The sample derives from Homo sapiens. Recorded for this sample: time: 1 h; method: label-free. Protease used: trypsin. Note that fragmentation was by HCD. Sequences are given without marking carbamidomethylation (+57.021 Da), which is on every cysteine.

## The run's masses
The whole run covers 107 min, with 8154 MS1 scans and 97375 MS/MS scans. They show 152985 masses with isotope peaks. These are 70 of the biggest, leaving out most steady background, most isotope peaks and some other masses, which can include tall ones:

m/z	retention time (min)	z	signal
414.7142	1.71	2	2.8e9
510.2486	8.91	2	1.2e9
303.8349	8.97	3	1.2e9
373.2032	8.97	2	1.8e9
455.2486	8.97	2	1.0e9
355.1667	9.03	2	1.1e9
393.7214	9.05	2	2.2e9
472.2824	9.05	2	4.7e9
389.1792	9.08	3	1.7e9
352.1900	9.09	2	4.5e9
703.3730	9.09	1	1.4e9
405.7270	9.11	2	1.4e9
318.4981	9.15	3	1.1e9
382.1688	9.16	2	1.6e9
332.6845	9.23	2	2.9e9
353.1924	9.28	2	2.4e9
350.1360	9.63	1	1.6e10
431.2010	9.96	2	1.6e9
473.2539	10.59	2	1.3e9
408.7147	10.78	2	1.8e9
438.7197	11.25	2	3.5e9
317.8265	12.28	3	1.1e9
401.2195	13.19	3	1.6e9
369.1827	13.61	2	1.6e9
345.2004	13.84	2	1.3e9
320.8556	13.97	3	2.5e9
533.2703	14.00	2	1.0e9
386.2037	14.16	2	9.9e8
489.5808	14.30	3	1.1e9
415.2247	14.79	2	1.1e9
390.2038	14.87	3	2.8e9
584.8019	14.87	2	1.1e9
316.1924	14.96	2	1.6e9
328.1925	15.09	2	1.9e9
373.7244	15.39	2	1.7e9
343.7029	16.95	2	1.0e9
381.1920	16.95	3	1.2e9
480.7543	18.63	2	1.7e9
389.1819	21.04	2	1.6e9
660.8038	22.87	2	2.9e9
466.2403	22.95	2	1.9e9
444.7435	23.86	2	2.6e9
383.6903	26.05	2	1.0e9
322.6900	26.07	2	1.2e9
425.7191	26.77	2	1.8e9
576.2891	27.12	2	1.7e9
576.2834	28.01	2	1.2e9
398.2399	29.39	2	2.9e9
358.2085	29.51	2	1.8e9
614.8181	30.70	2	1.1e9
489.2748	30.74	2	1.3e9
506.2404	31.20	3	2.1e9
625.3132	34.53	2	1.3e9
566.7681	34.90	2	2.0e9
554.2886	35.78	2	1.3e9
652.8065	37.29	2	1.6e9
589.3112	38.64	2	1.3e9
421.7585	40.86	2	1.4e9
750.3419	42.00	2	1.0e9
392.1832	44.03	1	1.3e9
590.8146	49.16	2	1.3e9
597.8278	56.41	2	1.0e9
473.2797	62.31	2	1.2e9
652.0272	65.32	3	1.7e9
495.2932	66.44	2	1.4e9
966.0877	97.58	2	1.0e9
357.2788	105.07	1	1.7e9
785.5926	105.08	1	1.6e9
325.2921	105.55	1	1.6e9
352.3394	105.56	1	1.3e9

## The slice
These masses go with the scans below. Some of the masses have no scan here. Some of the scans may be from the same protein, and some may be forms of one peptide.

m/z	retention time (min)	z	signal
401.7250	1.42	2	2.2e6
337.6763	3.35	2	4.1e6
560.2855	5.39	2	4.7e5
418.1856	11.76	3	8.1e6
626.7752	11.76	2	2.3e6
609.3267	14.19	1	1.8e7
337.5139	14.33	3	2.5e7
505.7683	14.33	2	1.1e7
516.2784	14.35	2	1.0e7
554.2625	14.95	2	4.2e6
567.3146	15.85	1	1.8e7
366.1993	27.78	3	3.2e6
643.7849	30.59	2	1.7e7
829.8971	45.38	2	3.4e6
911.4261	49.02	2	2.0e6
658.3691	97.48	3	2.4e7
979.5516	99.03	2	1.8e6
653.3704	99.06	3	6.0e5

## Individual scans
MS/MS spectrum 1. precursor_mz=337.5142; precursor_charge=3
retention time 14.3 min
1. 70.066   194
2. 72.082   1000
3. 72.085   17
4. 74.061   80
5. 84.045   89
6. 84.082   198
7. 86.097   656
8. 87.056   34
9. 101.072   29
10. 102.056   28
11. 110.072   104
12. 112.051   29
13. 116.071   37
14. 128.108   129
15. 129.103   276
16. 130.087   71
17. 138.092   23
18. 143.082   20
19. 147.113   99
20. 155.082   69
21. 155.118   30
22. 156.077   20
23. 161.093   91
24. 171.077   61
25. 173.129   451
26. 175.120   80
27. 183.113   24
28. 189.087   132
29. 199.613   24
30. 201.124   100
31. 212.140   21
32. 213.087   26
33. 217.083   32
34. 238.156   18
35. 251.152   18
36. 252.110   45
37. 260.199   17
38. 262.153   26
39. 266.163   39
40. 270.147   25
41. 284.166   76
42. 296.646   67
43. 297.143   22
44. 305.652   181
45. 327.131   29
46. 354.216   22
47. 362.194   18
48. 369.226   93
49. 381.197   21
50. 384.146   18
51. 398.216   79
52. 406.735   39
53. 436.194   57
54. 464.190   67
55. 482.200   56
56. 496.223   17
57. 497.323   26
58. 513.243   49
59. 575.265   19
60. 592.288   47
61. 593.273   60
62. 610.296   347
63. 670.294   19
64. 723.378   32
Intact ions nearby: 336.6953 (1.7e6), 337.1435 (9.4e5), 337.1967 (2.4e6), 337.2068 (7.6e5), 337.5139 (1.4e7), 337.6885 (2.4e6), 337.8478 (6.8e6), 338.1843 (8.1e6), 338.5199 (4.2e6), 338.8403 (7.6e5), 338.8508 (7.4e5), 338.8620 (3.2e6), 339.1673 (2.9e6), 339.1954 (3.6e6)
Possible peptides:
1) VTSLPDNHK [firm]
Annotation:
m/z 147.113: y1
m/z 74.061: y1++
m/z 398.216: y3
m/z 199.613: y3++
m/z 513.243: y4
m/z 610.296: y5
m/z 305.652: y5++
m/z 723.378: y6
m/z 362.194: y6++
m/z 201.124: b2
m/z 129.103: y1-H2O
m/z 130.087: y1-NH3
m/z 266.163: y2-H2O
m/z 592.288: y5-H2O
m/z 593.273: y5-NH3
m/z 296.646: y5-H2O++
m/z 183.113: b2-H2O
m/z 270.147: b3-H2O
m/z 173.129: a2
m/z 161.093: int(TS-CO)
m/z 171.077: int(TS-H2O)
m/z 189.087: int(TS)
m/z 213.087: int(PD)
m/z 252.110: int(NH)
m/z 327.131: int(PDN)
m/z 464.190: int(PDNH)
m/z 70.066: P immonium
m/z 72.082: V immonium
m/z 84.082: K-NH3 immonium
m/z 86.097: L/I immonium
m/z 87.056: N immonium
m/z 110.072: H immonium

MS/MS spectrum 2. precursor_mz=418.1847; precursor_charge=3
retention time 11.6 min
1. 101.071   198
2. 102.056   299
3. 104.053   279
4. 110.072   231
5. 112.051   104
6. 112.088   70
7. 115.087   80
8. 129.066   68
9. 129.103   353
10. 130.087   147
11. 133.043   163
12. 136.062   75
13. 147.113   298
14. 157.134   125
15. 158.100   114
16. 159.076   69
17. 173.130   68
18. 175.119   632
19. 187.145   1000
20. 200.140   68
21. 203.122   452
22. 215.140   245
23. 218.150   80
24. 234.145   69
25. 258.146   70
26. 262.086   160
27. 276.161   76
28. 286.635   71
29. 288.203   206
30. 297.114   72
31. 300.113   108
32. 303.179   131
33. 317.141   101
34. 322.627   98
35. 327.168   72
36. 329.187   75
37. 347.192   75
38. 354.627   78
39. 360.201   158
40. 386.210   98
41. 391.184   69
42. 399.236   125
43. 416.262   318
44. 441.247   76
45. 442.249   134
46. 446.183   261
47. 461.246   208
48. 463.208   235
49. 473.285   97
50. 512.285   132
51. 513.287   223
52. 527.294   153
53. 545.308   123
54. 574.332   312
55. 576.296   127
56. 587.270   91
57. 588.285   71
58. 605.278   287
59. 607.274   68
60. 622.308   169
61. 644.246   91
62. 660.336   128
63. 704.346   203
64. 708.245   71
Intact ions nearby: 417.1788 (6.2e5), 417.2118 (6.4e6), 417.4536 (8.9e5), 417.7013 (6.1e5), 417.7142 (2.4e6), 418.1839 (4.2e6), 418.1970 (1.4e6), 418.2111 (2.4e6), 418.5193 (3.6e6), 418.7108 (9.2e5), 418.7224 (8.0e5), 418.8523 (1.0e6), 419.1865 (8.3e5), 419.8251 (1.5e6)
Possible peptides:
1) CREM(ox)DEQIR [firm]
Annotation:
m/z 175.119: y1
m/z 288.203: y2
m/z 416.262: y3
m/z 545.308: y4
m/z 660.336: y5
m/z 317.141: b2
m/z 159.076: b2++
m/z 446.183: b3
m/z 297.114: b4++
m/z 708.245: b5
m/z 354.627: b5++
m/z 399.236: y3-NH3
m/z 527.294: y4-H2O
m/z 300.113: b2-NH3
m/z 644.246: b5-CH4SO
m/z 133.043: a1
m/z 101.071: Q immonium
m/z 102.056: E immonium
m/z 104.053: M immonium
m/z 112.088: R-NH3 immonium

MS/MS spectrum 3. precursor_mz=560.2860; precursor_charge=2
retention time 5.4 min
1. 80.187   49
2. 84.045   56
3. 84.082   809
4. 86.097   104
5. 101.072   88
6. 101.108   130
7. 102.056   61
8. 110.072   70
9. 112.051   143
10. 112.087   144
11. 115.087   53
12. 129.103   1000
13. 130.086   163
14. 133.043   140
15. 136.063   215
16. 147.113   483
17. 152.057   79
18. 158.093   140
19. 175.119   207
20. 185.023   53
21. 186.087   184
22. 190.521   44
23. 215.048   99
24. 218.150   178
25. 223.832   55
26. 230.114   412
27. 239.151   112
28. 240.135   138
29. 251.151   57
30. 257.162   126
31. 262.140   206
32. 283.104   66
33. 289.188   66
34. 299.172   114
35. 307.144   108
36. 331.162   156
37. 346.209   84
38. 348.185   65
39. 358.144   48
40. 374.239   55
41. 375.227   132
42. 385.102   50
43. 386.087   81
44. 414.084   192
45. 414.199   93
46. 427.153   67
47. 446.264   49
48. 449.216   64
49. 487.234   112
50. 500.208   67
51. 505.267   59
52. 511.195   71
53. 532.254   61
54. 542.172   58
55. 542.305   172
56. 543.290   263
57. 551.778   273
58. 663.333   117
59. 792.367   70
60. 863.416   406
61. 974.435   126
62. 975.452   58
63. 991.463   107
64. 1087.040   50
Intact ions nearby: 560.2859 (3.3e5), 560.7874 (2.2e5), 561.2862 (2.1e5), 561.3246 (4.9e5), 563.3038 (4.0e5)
Possible peptides:
1) KQAESASEAAK [firm]
Annotation:
m/z 147.113: y1
m/z 218.150: y2
m/z 289.188: y3
m/z 505.267: y5
m/z 663.333: y7
m/z 792.367: y8
m/z 863.416: y9
m/z 991.463: y10
m/z 257.162: b2
m/z 487.234: b10++
m/z 129.103: y1-H2O
m/z 130.086: y1-NH3
m/z 974.435: y10-NH3
m/z 239.151: b2-H2O
m/z 240.135: b2-NH3
m/z 101.108: a1
m/z 551.778: precursor-NH3++
m/z 84.045: E-H2O immonium
m/z 84.082: K-NH3 immonium
m/z 101.072: Q immonium
m/z 102.056: E immonium

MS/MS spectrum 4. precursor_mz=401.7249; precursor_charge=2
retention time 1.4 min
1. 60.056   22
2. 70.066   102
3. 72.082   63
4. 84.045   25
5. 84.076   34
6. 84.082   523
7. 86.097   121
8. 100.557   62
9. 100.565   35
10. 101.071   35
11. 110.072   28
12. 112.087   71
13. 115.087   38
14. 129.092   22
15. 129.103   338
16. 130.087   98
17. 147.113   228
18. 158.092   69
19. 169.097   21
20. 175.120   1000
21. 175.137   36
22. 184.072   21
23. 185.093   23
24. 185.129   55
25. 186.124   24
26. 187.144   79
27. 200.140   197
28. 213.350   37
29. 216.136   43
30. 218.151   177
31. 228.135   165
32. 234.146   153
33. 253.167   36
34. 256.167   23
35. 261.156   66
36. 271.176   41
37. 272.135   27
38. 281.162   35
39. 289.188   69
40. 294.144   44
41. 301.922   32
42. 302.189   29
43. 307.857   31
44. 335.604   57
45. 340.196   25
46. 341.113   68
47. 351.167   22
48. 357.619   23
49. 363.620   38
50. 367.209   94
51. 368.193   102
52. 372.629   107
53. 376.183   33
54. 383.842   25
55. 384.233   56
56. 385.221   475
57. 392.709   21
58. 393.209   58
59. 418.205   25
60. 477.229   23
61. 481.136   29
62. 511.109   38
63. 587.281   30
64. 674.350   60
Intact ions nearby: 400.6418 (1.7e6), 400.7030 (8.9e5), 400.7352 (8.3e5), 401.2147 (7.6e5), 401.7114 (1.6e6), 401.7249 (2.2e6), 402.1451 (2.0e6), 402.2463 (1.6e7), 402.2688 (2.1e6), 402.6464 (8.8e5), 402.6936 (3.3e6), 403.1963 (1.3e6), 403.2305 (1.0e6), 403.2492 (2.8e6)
Possible peptides:
1) KGAAVDGGK [good]
Annotation:
m/z 147.113: y1
m/z 261.156: y3
m/z 376.183: y4
m/z 674.350: y8
m/z 186.124: b2
m/z 129.103: y1-H2O
m/z 130.087: y1-NH3
m/z 169.097: b2-NH3
m/z 393.209: precursor-NH3++
m/z 72.082: V immonium
m/z 84.082: K-NH3 immonium

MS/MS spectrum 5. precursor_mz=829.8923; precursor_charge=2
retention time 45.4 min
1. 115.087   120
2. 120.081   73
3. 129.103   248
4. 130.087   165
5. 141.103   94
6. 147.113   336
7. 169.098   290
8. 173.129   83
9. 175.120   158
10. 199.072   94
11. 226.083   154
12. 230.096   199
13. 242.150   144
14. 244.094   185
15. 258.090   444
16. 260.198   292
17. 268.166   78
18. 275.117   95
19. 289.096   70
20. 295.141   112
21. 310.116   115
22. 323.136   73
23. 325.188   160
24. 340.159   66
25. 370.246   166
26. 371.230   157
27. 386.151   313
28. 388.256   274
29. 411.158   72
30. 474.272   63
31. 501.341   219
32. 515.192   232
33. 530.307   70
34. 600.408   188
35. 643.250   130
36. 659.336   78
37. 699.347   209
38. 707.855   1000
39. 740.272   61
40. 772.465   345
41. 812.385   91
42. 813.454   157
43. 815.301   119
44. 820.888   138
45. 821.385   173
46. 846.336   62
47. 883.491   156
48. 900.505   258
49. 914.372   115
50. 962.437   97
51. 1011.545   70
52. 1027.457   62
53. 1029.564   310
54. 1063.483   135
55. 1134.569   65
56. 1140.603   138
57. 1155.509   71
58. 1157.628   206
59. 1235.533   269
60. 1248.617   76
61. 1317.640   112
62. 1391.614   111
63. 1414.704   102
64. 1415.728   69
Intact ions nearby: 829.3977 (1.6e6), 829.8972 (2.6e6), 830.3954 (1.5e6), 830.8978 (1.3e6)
Possible peptides:
1) PAVGVGDTGMEDANAVR [firm]
Annotation:
m/z 175.120: y1
m/z 530.307: y5
m/z 962.437: y9
m/z 1063.483: y10
m/z 1235.533: y12
m/z 1391.614: y14
m/z 169.098: b2
m/z 268.166: b3
m/z 325.188: b4
m/z 141.103: a2
m/z 820.888: precursor-H2O++
m/z 821.385: precursor-NH3++
Probable second peptide in the scan: ENPCQEQGDVIQIK [z=2] - y1 147.113, b2 244.094, y2 260.198, y3 388.256, y4 501.341, y5 600.408, y9 1029.564, y12 1414.704

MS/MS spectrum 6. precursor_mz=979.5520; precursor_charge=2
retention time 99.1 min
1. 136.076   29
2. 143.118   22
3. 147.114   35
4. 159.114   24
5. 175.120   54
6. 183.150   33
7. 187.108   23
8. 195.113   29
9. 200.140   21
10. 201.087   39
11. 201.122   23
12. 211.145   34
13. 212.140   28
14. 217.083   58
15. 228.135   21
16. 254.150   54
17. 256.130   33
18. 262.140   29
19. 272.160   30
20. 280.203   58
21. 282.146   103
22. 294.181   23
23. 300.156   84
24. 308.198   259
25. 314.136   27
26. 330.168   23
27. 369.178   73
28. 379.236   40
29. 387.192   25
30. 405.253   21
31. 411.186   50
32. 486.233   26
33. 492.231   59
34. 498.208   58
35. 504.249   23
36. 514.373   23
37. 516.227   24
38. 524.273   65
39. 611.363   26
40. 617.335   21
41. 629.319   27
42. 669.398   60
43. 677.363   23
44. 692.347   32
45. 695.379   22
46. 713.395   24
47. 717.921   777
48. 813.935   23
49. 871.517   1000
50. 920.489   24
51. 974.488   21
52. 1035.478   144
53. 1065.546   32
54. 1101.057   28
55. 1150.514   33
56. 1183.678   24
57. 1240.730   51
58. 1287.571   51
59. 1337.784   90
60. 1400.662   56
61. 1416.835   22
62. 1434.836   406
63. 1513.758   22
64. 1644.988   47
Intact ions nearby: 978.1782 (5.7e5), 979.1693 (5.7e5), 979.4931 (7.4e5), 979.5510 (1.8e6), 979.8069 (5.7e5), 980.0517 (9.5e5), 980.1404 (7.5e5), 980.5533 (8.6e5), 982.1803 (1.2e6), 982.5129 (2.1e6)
Possible peptides:
1) SEPPLPPGGQELLELLLR [good]
Annotation:
m/z 175.120: y1
m/z 514.373: y4
m/z 1240.730: y11
m/z 1337.784: y12
m/z 669.398: y12++
m/z 1434.836: y13
m/z 717.921: y13++
m/z 1644.988: y15
m/z 871.517: y16++
m/z 217.083: b2
m/z 314.136: b3
m/z 411.186: b4
m/z 524.273: b5
m/z 1416.835: y13-H2O
m/z 183.150: int(PL-CO)
m/z 195.113: int(PP)
m/z 211.145: int(PL)
m/z 308.198: int(PPL)
m/z 405.253: int(PPLP)

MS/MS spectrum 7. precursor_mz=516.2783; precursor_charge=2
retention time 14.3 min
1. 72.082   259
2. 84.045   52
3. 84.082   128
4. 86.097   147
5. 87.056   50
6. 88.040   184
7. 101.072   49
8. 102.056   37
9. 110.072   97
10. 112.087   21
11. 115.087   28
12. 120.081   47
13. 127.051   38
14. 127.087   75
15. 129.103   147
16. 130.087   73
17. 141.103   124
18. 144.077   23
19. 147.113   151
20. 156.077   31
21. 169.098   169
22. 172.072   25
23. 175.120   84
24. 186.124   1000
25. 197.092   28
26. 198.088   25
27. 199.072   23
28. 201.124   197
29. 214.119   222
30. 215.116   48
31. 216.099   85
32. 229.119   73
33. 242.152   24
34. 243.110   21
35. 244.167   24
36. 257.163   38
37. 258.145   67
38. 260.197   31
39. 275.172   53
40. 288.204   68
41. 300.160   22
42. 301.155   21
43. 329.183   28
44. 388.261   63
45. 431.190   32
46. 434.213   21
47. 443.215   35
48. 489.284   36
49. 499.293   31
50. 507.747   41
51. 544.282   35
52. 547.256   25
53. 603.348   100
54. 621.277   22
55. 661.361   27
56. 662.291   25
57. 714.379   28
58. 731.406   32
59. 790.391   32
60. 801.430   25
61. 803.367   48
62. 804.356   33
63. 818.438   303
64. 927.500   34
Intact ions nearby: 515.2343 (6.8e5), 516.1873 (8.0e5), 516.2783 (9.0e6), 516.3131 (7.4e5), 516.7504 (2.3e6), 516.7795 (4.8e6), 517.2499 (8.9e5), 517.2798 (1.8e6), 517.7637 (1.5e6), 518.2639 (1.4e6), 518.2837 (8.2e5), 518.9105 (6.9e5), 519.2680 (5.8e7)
Possible peptides:
1) NVSQSQLQK [firm]
Annotation:
m/z 147.113: y1
m/z 275.172: y2
m/z 603.348: y5
m/z 731.406: y6
m/z 818.438: y7
m/z 214.119: b2
m/z 301.155: b3
m/z 129.103: y1-H2O
m/z 130.087: y1-NH3
m/z 257.163: y2-H2O
m/z 258.145: y2-NH3
m/z 499.293: y4-NH3
m/z 714.379: y6-NH3
m/z 197.092: b2-NH3
m/z 87.056: a1
m/z 186.124: a2
m/z 198.088: int(SQ-H2O)
m/z 216.099: int(SQ)
m/z 242.152: int(QL)
m/z 329.183: int(SQL)
m/z 431.190: int(SQSQ)
m/z 72.082: V immonium
m/z 84.045: Q-NH3 immonium
m/z 84.082: K-NH3 immonium
m/z 86.097: L/I immonium
m/z 101.072: Q immonium

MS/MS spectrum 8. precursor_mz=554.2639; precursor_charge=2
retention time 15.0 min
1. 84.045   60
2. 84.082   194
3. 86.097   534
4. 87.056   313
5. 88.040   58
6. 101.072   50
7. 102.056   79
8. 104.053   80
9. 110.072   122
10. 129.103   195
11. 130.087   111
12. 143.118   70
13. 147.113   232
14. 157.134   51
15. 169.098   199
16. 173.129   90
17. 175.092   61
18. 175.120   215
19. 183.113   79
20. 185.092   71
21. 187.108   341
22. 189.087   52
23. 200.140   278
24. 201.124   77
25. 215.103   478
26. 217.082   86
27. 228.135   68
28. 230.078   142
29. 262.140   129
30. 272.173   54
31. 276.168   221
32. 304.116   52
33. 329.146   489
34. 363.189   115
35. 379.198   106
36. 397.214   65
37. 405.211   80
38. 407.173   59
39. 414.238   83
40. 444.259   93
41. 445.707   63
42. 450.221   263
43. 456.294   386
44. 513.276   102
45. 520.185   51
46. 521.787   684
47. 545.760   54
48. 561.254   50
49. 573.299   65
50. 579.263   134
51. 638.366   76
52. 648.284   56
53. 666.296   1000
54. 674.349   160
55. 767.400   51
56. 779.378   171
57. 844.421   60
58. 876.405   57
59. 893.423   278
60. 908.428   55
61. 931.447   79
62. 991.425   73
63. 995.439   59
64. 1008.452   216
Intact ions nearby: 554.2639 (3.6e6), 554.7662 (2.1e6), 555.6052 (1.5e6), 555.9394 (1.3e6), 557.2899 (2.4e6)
Possible peptides:
1) VDNISESTDK [firm]
Annotation:
m/z 147.113: y1
m/z 262.140: y2
m/z 363.189: y3
m/z 450.221: y4
m/z 579.263: y5
m/z 666.296: y6
m/z 779.378: y7
m/z 893.423: y8
m/z 1008.452: y9
m/z 215.103: b2
m/z 329.146: b3
m/z 129.103: y1-H2O
m/z 130.087: y1-NH3
m/z 561.254: y5-H2O
m/z 648.284: y6-H2O
m/z 876.405: y8-NH3
m/z 991.425: y9-NH3
m/z 187.108: a2
m/z 173.129: int(IS-CO)
m/z 183.113: int(IS-H2O)
m/z 189.087: int(ST)
m/z 200.140: int(NI-CO)
m/z 201.124: int(IS)
m/z 217.082: int(SE)
m/z 228.135: int(NI)
m/z 230.078: int(DN)
m/z 304.116: int(SES)
m/z 84.045: E-H2O immonium
m/z 84.082: K-NH3 immonium
m/z 86.097: L/I immonium
m/z 87.056: N immonium
m/z 88.040: D immonium
m/z 102.056: E immonium

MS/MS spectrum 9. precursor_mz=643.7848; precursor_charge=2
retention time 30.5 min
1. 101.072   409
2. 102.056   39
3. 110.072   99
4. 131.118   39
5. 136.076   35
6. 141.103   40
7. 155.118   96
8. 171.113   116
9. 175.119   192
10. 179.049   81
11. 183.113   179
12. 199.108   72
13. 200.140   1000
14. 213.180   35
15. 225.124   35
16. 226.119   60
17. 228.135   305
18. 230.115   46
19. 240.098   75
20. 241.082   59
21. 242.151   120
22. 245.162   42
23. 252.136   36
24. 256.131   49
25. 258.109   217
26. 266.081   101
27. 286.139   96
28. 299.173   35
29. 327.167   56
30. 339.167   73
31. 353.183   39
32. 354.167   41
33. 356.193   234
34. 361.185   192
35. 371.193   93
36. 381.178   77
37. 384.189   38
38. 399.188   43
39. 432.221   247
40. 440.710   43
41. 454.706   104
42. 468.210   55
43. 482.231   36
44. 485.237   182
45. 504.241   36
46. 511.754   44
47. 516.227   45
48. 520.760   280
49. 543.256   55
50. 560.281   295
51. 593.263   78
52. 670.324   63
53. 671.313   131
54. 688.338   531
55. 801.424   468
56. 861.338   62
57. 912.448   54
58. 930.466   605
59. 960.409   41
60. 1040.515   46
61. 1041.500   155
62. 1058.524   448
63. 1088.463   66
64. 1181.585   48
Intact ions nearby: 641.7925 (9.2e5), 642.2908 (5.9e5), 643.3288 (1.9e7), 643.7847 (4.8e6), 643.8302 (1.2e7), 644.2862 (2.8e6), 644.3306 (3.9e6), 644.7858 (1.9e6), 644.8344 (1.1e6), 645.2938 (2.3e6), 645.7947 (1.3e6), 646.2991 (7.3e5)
Possible peptides:
1) TPGAVNACHLSC [good]
Annotation:
m/z 179.049: y1
m/z 266.081: y2
m/z 516.227: y4
m/z 861.338: y7
m/z 960.409: y8
m/z 1088.463: y10
m/z 593.263: y11++
m/z 199.108: b2
m/z 256.131: b3
m/z 327.167: b4
m/z 454.706: b9++
m/z 171.113: a2
m/z 228.135: a3
m/z 299.173: a4
m/z 110.072: H immonium

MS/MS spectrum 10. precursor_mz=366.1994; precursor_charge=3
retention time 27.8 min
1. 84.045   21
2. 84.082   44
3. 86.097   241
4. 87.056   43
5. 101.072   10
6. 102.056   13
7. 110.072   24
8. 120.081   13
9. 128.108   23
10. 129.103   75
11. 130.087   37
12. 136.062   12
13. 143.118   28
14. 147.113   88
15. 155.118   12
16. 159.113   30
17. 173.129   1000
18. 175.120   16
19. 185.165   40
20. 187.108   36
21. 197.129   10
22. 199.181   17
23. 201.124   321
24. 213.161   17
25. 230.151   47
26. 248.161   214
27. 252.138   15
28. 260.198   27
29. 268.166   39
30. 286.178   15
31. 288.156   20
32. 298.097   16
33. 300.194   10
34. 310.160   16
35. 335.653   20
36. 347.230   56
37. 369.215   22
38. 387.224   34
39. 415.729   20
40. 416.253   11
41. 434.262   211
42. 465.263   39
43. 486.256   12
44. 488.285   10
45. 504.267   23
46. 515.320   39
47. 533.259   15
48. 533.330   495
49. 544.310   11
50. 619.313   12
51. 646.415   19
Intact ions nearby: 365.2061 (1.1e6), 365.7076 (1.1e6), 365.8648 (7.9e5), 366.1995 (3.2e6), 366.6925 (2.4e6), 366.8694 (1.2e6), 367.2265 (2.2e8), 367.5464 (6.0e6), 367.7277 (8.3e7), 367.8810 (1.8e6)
Possible peptides:
1) TVLIHCPEK [good]
Annotation:
m/z 147.113: y1
m/z 187.108: y3++
m/z 335.653: y5++
m/z 201.124: b2
m/z 129.103: y1-H2O
m/z 130.087: y1-NH3
m/z 173.129: a2
m/z 185.165: int(VL-CO)
m/z 213.161: int(VL)
m/z 298.097: int(HC)
m/z 84.045: E-H2O immonium
m/z 84.082: K-NH3 immonium
m/z 86.097: L/I immonium
m/z 102.056: E immonium
m/z 110.072: H immonium

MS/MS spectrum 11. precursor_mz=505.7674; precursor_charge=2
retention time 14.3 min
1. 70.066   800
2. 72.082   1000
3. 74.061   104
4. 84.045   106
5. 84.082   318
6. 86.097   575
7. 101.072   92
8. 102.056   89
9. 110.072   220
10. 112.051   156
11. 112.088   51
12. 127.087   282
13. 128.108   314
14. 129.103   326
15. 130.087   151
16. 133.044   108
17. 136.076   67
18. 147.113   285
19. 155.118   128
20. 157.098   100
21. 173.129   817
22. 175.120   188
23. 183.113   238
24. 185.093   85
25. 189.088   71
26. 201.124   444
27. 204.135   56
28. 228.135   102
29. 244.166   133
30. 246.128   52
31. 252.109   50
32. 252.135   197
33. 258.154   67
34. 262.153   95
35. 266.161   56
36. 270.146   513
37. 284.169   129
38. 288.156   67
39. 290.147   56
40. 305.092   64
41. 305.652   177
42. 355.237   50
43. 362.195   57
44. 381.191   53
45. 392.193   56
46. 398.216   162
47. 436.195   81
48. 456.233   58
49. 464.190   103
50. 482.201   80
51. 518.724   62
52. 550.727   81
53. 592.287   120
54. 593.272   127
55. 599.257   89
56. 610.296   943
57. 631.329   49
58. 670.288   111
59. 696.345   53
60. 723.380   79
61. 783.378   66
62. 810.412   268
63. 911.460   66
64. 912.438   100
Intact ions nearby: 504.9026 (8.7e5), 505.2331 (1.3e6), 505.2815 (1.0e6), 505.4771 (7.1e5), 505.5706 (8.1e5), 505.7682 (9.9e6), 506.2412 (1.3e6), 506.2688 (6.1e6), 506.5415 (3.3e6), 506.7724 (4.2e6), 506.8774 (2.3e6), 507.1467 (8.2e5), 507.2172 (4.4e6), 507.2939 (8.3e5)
The same neutral mass as scan 1, at another charge and at about the same time. Shared peaks include that scan's b2, y1, y3, y5, y5++, y6 and y6++.
Possible peptides:
1) VTSLPDNHK [firm]
Annotation:
m/z 147.113: y1
m/z 284.169: y2
m/z 398.216: y3
m/z 610.296: y5
m/z 305.652: y5++
m/z 723.380: y6
m/z 362.195: y6++
m/z 810.412: y7
m/z 911.460: y8
m/z 456.233: y8++
m/z 201.124: b2
m/z 288.156: b3
m/z 129.103: y1-H2O
m/z 130.087: y1-NH3
m/z 266.161: y2-H2O
m/z 381.191: y3-NH3
m/z 592.287: y5-H2O
m/z 593.272: y5-NH3
m/z 183.113: b2-H2O
m/z 270.146: b3-H2O
m/z 173.129: a2
m/z 189.088: int(TS)
m/z 252.109: int(NH)
m/z 464.190: int(PDNH)
m/z 70.066: P immonium
m/z 72.082: V immonium
m/z 74.061: T immonium
m/z 84.082: K-NH3 immonium
m/z 86.097: L/I immonium
m/z 110.072: H immonium

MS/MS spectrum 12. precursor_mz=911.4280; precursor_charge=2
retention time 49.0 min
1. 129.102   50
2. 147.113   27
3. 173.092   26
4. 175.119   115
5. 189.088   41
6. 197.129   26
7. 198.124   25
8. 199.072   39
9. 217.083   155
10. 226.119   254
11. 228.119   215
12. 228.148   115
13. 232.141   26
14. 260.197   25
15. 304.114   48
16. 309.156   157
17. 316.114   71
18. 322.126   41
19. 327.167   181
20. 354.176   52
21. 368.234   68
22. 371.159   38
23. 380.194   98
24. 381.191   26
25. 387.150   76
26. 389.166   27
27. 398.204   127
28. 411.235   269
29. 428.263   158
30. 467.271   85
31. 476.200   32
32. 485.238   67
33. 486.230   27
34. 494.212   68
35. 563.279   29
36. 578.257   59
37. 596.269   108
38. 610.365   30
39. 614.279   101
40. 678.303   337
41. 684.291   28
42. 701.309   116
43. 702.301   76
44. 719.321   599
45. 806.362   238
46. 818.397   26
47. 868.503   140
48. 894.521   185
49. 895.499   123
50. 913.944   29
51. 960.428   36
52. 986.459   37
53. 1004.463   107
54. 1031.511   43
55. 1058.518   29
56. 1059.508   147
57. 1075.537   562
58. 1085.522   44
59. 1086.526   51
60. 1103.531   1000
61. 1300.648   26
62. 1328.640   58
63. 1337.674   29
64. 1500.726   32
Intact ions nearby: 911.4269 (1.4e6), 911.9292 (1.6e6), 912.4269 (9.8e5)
Possible peptides:
1) RFCVDQPTVPQTASES [good]
Annotation:
m/z 322.126: y3
m/z 494.212: y5
m/z 719.321: y7
m/z 818.397: y8
m/z 563.279: b4
m/z 678.303: b5
m/z 806.362: b6
m/z 1004.463: b8
m/z 1103.531: b9
m/z 1328.640: b11
m/z 1500.726: b13
m/z 217.083: y2-H2O
m/z 304.114: y3-H2O
m/z 476.200: y5-H2O
m/z 701.309: y7-H2O
m/z 702.301: y7-NH3
m/z 986.459: b8-H2O
m/z 1085.522: b9-H2O
m/z 1075.537: a9
m/z 1300.648: a11
m/z 173.092: int(TA)
m/z 197.129: int(VP)
m/z 198.124: int(QP-CO)
m/z 226.119: int(QP)
m/z 309.156: int(QPT-H2O)
m/z 327.167: int(QPT)
m/z 389.166: int(TASE)
m/z 398.204: int(PQTA)
m/z 485.238: int(PQTAS)
m/z 614.279: int(PQTASE)
m/z 1086.526: b9-H2O isotope

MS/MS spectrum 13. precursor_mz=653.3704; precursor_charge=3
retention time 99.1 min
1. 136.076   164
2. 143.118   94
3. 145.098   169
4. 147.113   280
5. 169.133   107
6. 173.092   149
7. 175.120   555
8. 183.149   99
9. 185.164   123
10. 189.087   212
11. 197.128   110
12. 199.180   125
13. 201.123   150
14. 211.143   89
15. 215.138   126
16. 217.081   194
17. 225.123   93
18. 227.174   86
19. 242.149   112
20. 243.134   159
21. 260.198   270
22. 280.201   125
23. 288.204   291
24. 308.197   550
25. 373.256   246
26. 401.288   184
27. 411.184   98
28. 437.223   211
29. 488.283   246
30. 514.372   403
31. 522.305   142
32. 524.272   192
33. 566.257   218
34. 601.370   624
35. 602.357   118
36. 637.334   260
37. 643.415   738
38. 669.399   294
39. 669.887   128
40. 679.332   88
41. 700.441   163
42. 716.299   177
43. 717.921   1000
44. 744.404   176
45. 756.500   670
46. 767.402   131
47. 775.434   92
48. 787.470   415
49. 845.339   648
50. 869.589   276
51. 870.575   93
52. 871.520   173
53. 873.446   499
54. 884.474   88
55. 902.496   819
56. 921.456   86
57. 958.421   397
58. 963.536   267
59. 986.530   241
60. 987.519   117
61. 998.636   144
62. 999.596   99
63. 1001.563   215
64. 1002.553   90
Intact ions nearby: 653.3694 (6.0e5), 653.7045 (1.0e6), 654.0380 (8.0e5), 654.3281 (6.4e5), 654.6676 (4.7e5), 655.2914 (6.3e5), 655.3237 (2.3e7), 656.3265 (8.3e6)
The same neutral mass as scan 6, in a different charge state and at about the same time. Recurring here: that scan's b2, b4, b5, y1, y4, y12++, y13++ and y16++.
Possible peptides:
1) SEPPLPPGGQELLELLLR [firm]
Annotation:
m/z 175.120: y1
m/z 288.204: y2
m/z 401.288: y3
m/z 514.372: y4
m/z 643.415: y5
m/z 756.500: y6
m/z 869.589: y7
m/z 998.636: y8
m/z 669.399: y12++
m/z 717.921: y13++
m/z 871.520: y16++
m/z 217.081: b2
m/z 411.184: b4
m/z 524.272: b5
m/z 189.087: a2
m/z 308.197: int(PPL)
m/z 566.257: int(PPGGQE)
Probable second peptide in the scan: GHYTEGAELVDSVLDVVR [z=3] - y3 373.256, y4 488.283, y5 601.370, y6 700.441, b7 716.299, y7 787.470, b8 845.339, y8 902.496, y9 1001.563

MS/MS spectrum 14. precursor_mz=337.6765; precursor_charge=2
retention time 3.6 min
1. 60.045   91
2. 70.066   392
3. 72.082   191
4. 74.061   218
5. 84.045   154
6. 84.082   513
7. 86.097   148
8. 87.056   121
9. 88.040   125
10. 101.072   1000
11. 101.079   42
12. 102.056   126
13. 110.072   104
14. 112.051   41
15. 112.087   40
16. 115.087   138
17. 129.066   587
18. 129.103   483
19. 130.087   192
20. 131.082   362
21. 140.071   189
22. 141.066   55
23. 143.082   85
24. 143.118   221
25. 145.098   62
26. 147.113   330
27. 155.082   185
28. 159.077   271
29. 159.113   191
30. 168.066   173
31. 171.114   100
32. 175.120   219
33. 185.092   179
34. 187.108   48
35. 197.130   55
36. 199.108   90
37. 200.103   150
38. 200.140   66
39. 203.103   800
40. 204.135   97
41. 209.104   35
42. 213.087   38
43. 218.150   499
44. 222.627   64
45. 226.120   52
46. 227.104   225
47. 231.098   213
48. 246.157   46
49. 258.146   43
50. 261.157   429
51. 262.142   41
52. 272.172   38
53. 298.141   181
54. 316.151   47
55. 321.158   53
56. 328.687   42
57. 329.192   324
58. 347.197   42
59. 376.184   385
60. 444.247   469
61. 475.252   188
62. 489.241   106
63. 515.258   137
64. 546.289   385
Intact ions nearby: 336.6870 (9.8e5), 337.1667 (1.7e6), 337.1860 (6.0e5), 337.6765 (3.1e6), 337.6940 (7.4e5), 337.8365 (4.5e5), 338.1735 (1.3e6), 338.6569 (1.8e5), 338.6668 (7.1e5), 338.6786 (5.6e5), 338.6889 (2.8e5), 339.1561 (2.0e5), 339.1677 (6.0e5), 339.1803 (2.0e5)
Relative to scan 4, the neutral mass is about 128.10 Da lighter. Shared peaks include that scan's y1, y3 and y4.
Possible peptides:
1) GAAVDGGK [firm]
Annotation:
m/z 147.113: y1
m/z 204.135: y2
m/z 261.157: y3
m/z 376.184: y4
m/z 475.252: y5
m/z 546.289: y6
m/z 129.066: b2
m/z 200.103: b3
m/z 129.103: y1-H2O
m/z 130.087: y1-NH3
m/z 187.108: y2-NH3
m/z 101.072: a2
m/z 72.082: V immonium
m/z 84.082: K-NH3 immonium
m/z 88.040: D immonium

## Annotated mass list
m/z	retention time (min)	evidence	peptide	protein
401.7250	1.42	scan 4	KGAAVDGGK	BCAP31
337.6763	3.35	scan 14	GAAVDGGK	BCAP31
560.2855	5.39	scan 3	KQAESASEAAK	BCAP31
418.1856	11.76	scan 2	CREM(ox)DEQIR	TPM3 (or a close relative)
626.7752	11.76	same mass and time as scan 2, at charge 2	CREM(ox)DEQIR	TPM3 (or a close relative)
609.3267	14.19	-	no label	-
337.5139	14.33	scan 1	VTSLPDNHK	MAIP1
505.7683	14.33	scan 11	VTSLPDNHK	MAIP1
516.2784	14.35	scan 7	NVSQSQLQK	MTPAP
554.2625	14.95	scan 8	VDNISESTDK	PHF3
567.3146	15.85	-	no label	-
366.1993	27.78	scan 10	TVLIHCPEK	MTPAP
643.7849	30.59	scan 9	TPGAVNACHLSC	LYZ
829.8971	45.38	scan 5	PAVGVGDTGMEDANAVR	SIGLEC12
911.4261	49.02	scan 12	RFCVDQPTVPQTASES	BCL7B
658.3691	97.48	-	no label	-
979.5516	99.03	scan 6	SEPPLPPGGQELLELLLR	GPSM3
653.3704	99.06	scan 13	SEPPLPPGGQELLELLLR	GPSM3

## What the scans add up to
- Scans 3, 4 and 14: 3 peptides of B-cell receptor-associated protein 31 (BCAP31, P51572). These scans cover residues 138-148 and 159-167 of its 246 residues.
- Scans 7 and 10: 2 peptides of Poly(A) RNA polymerase, mitochondrial (MTPAP, Q9NVV4). These scans cover residues 77-85 and 489-497 of its 582 residues.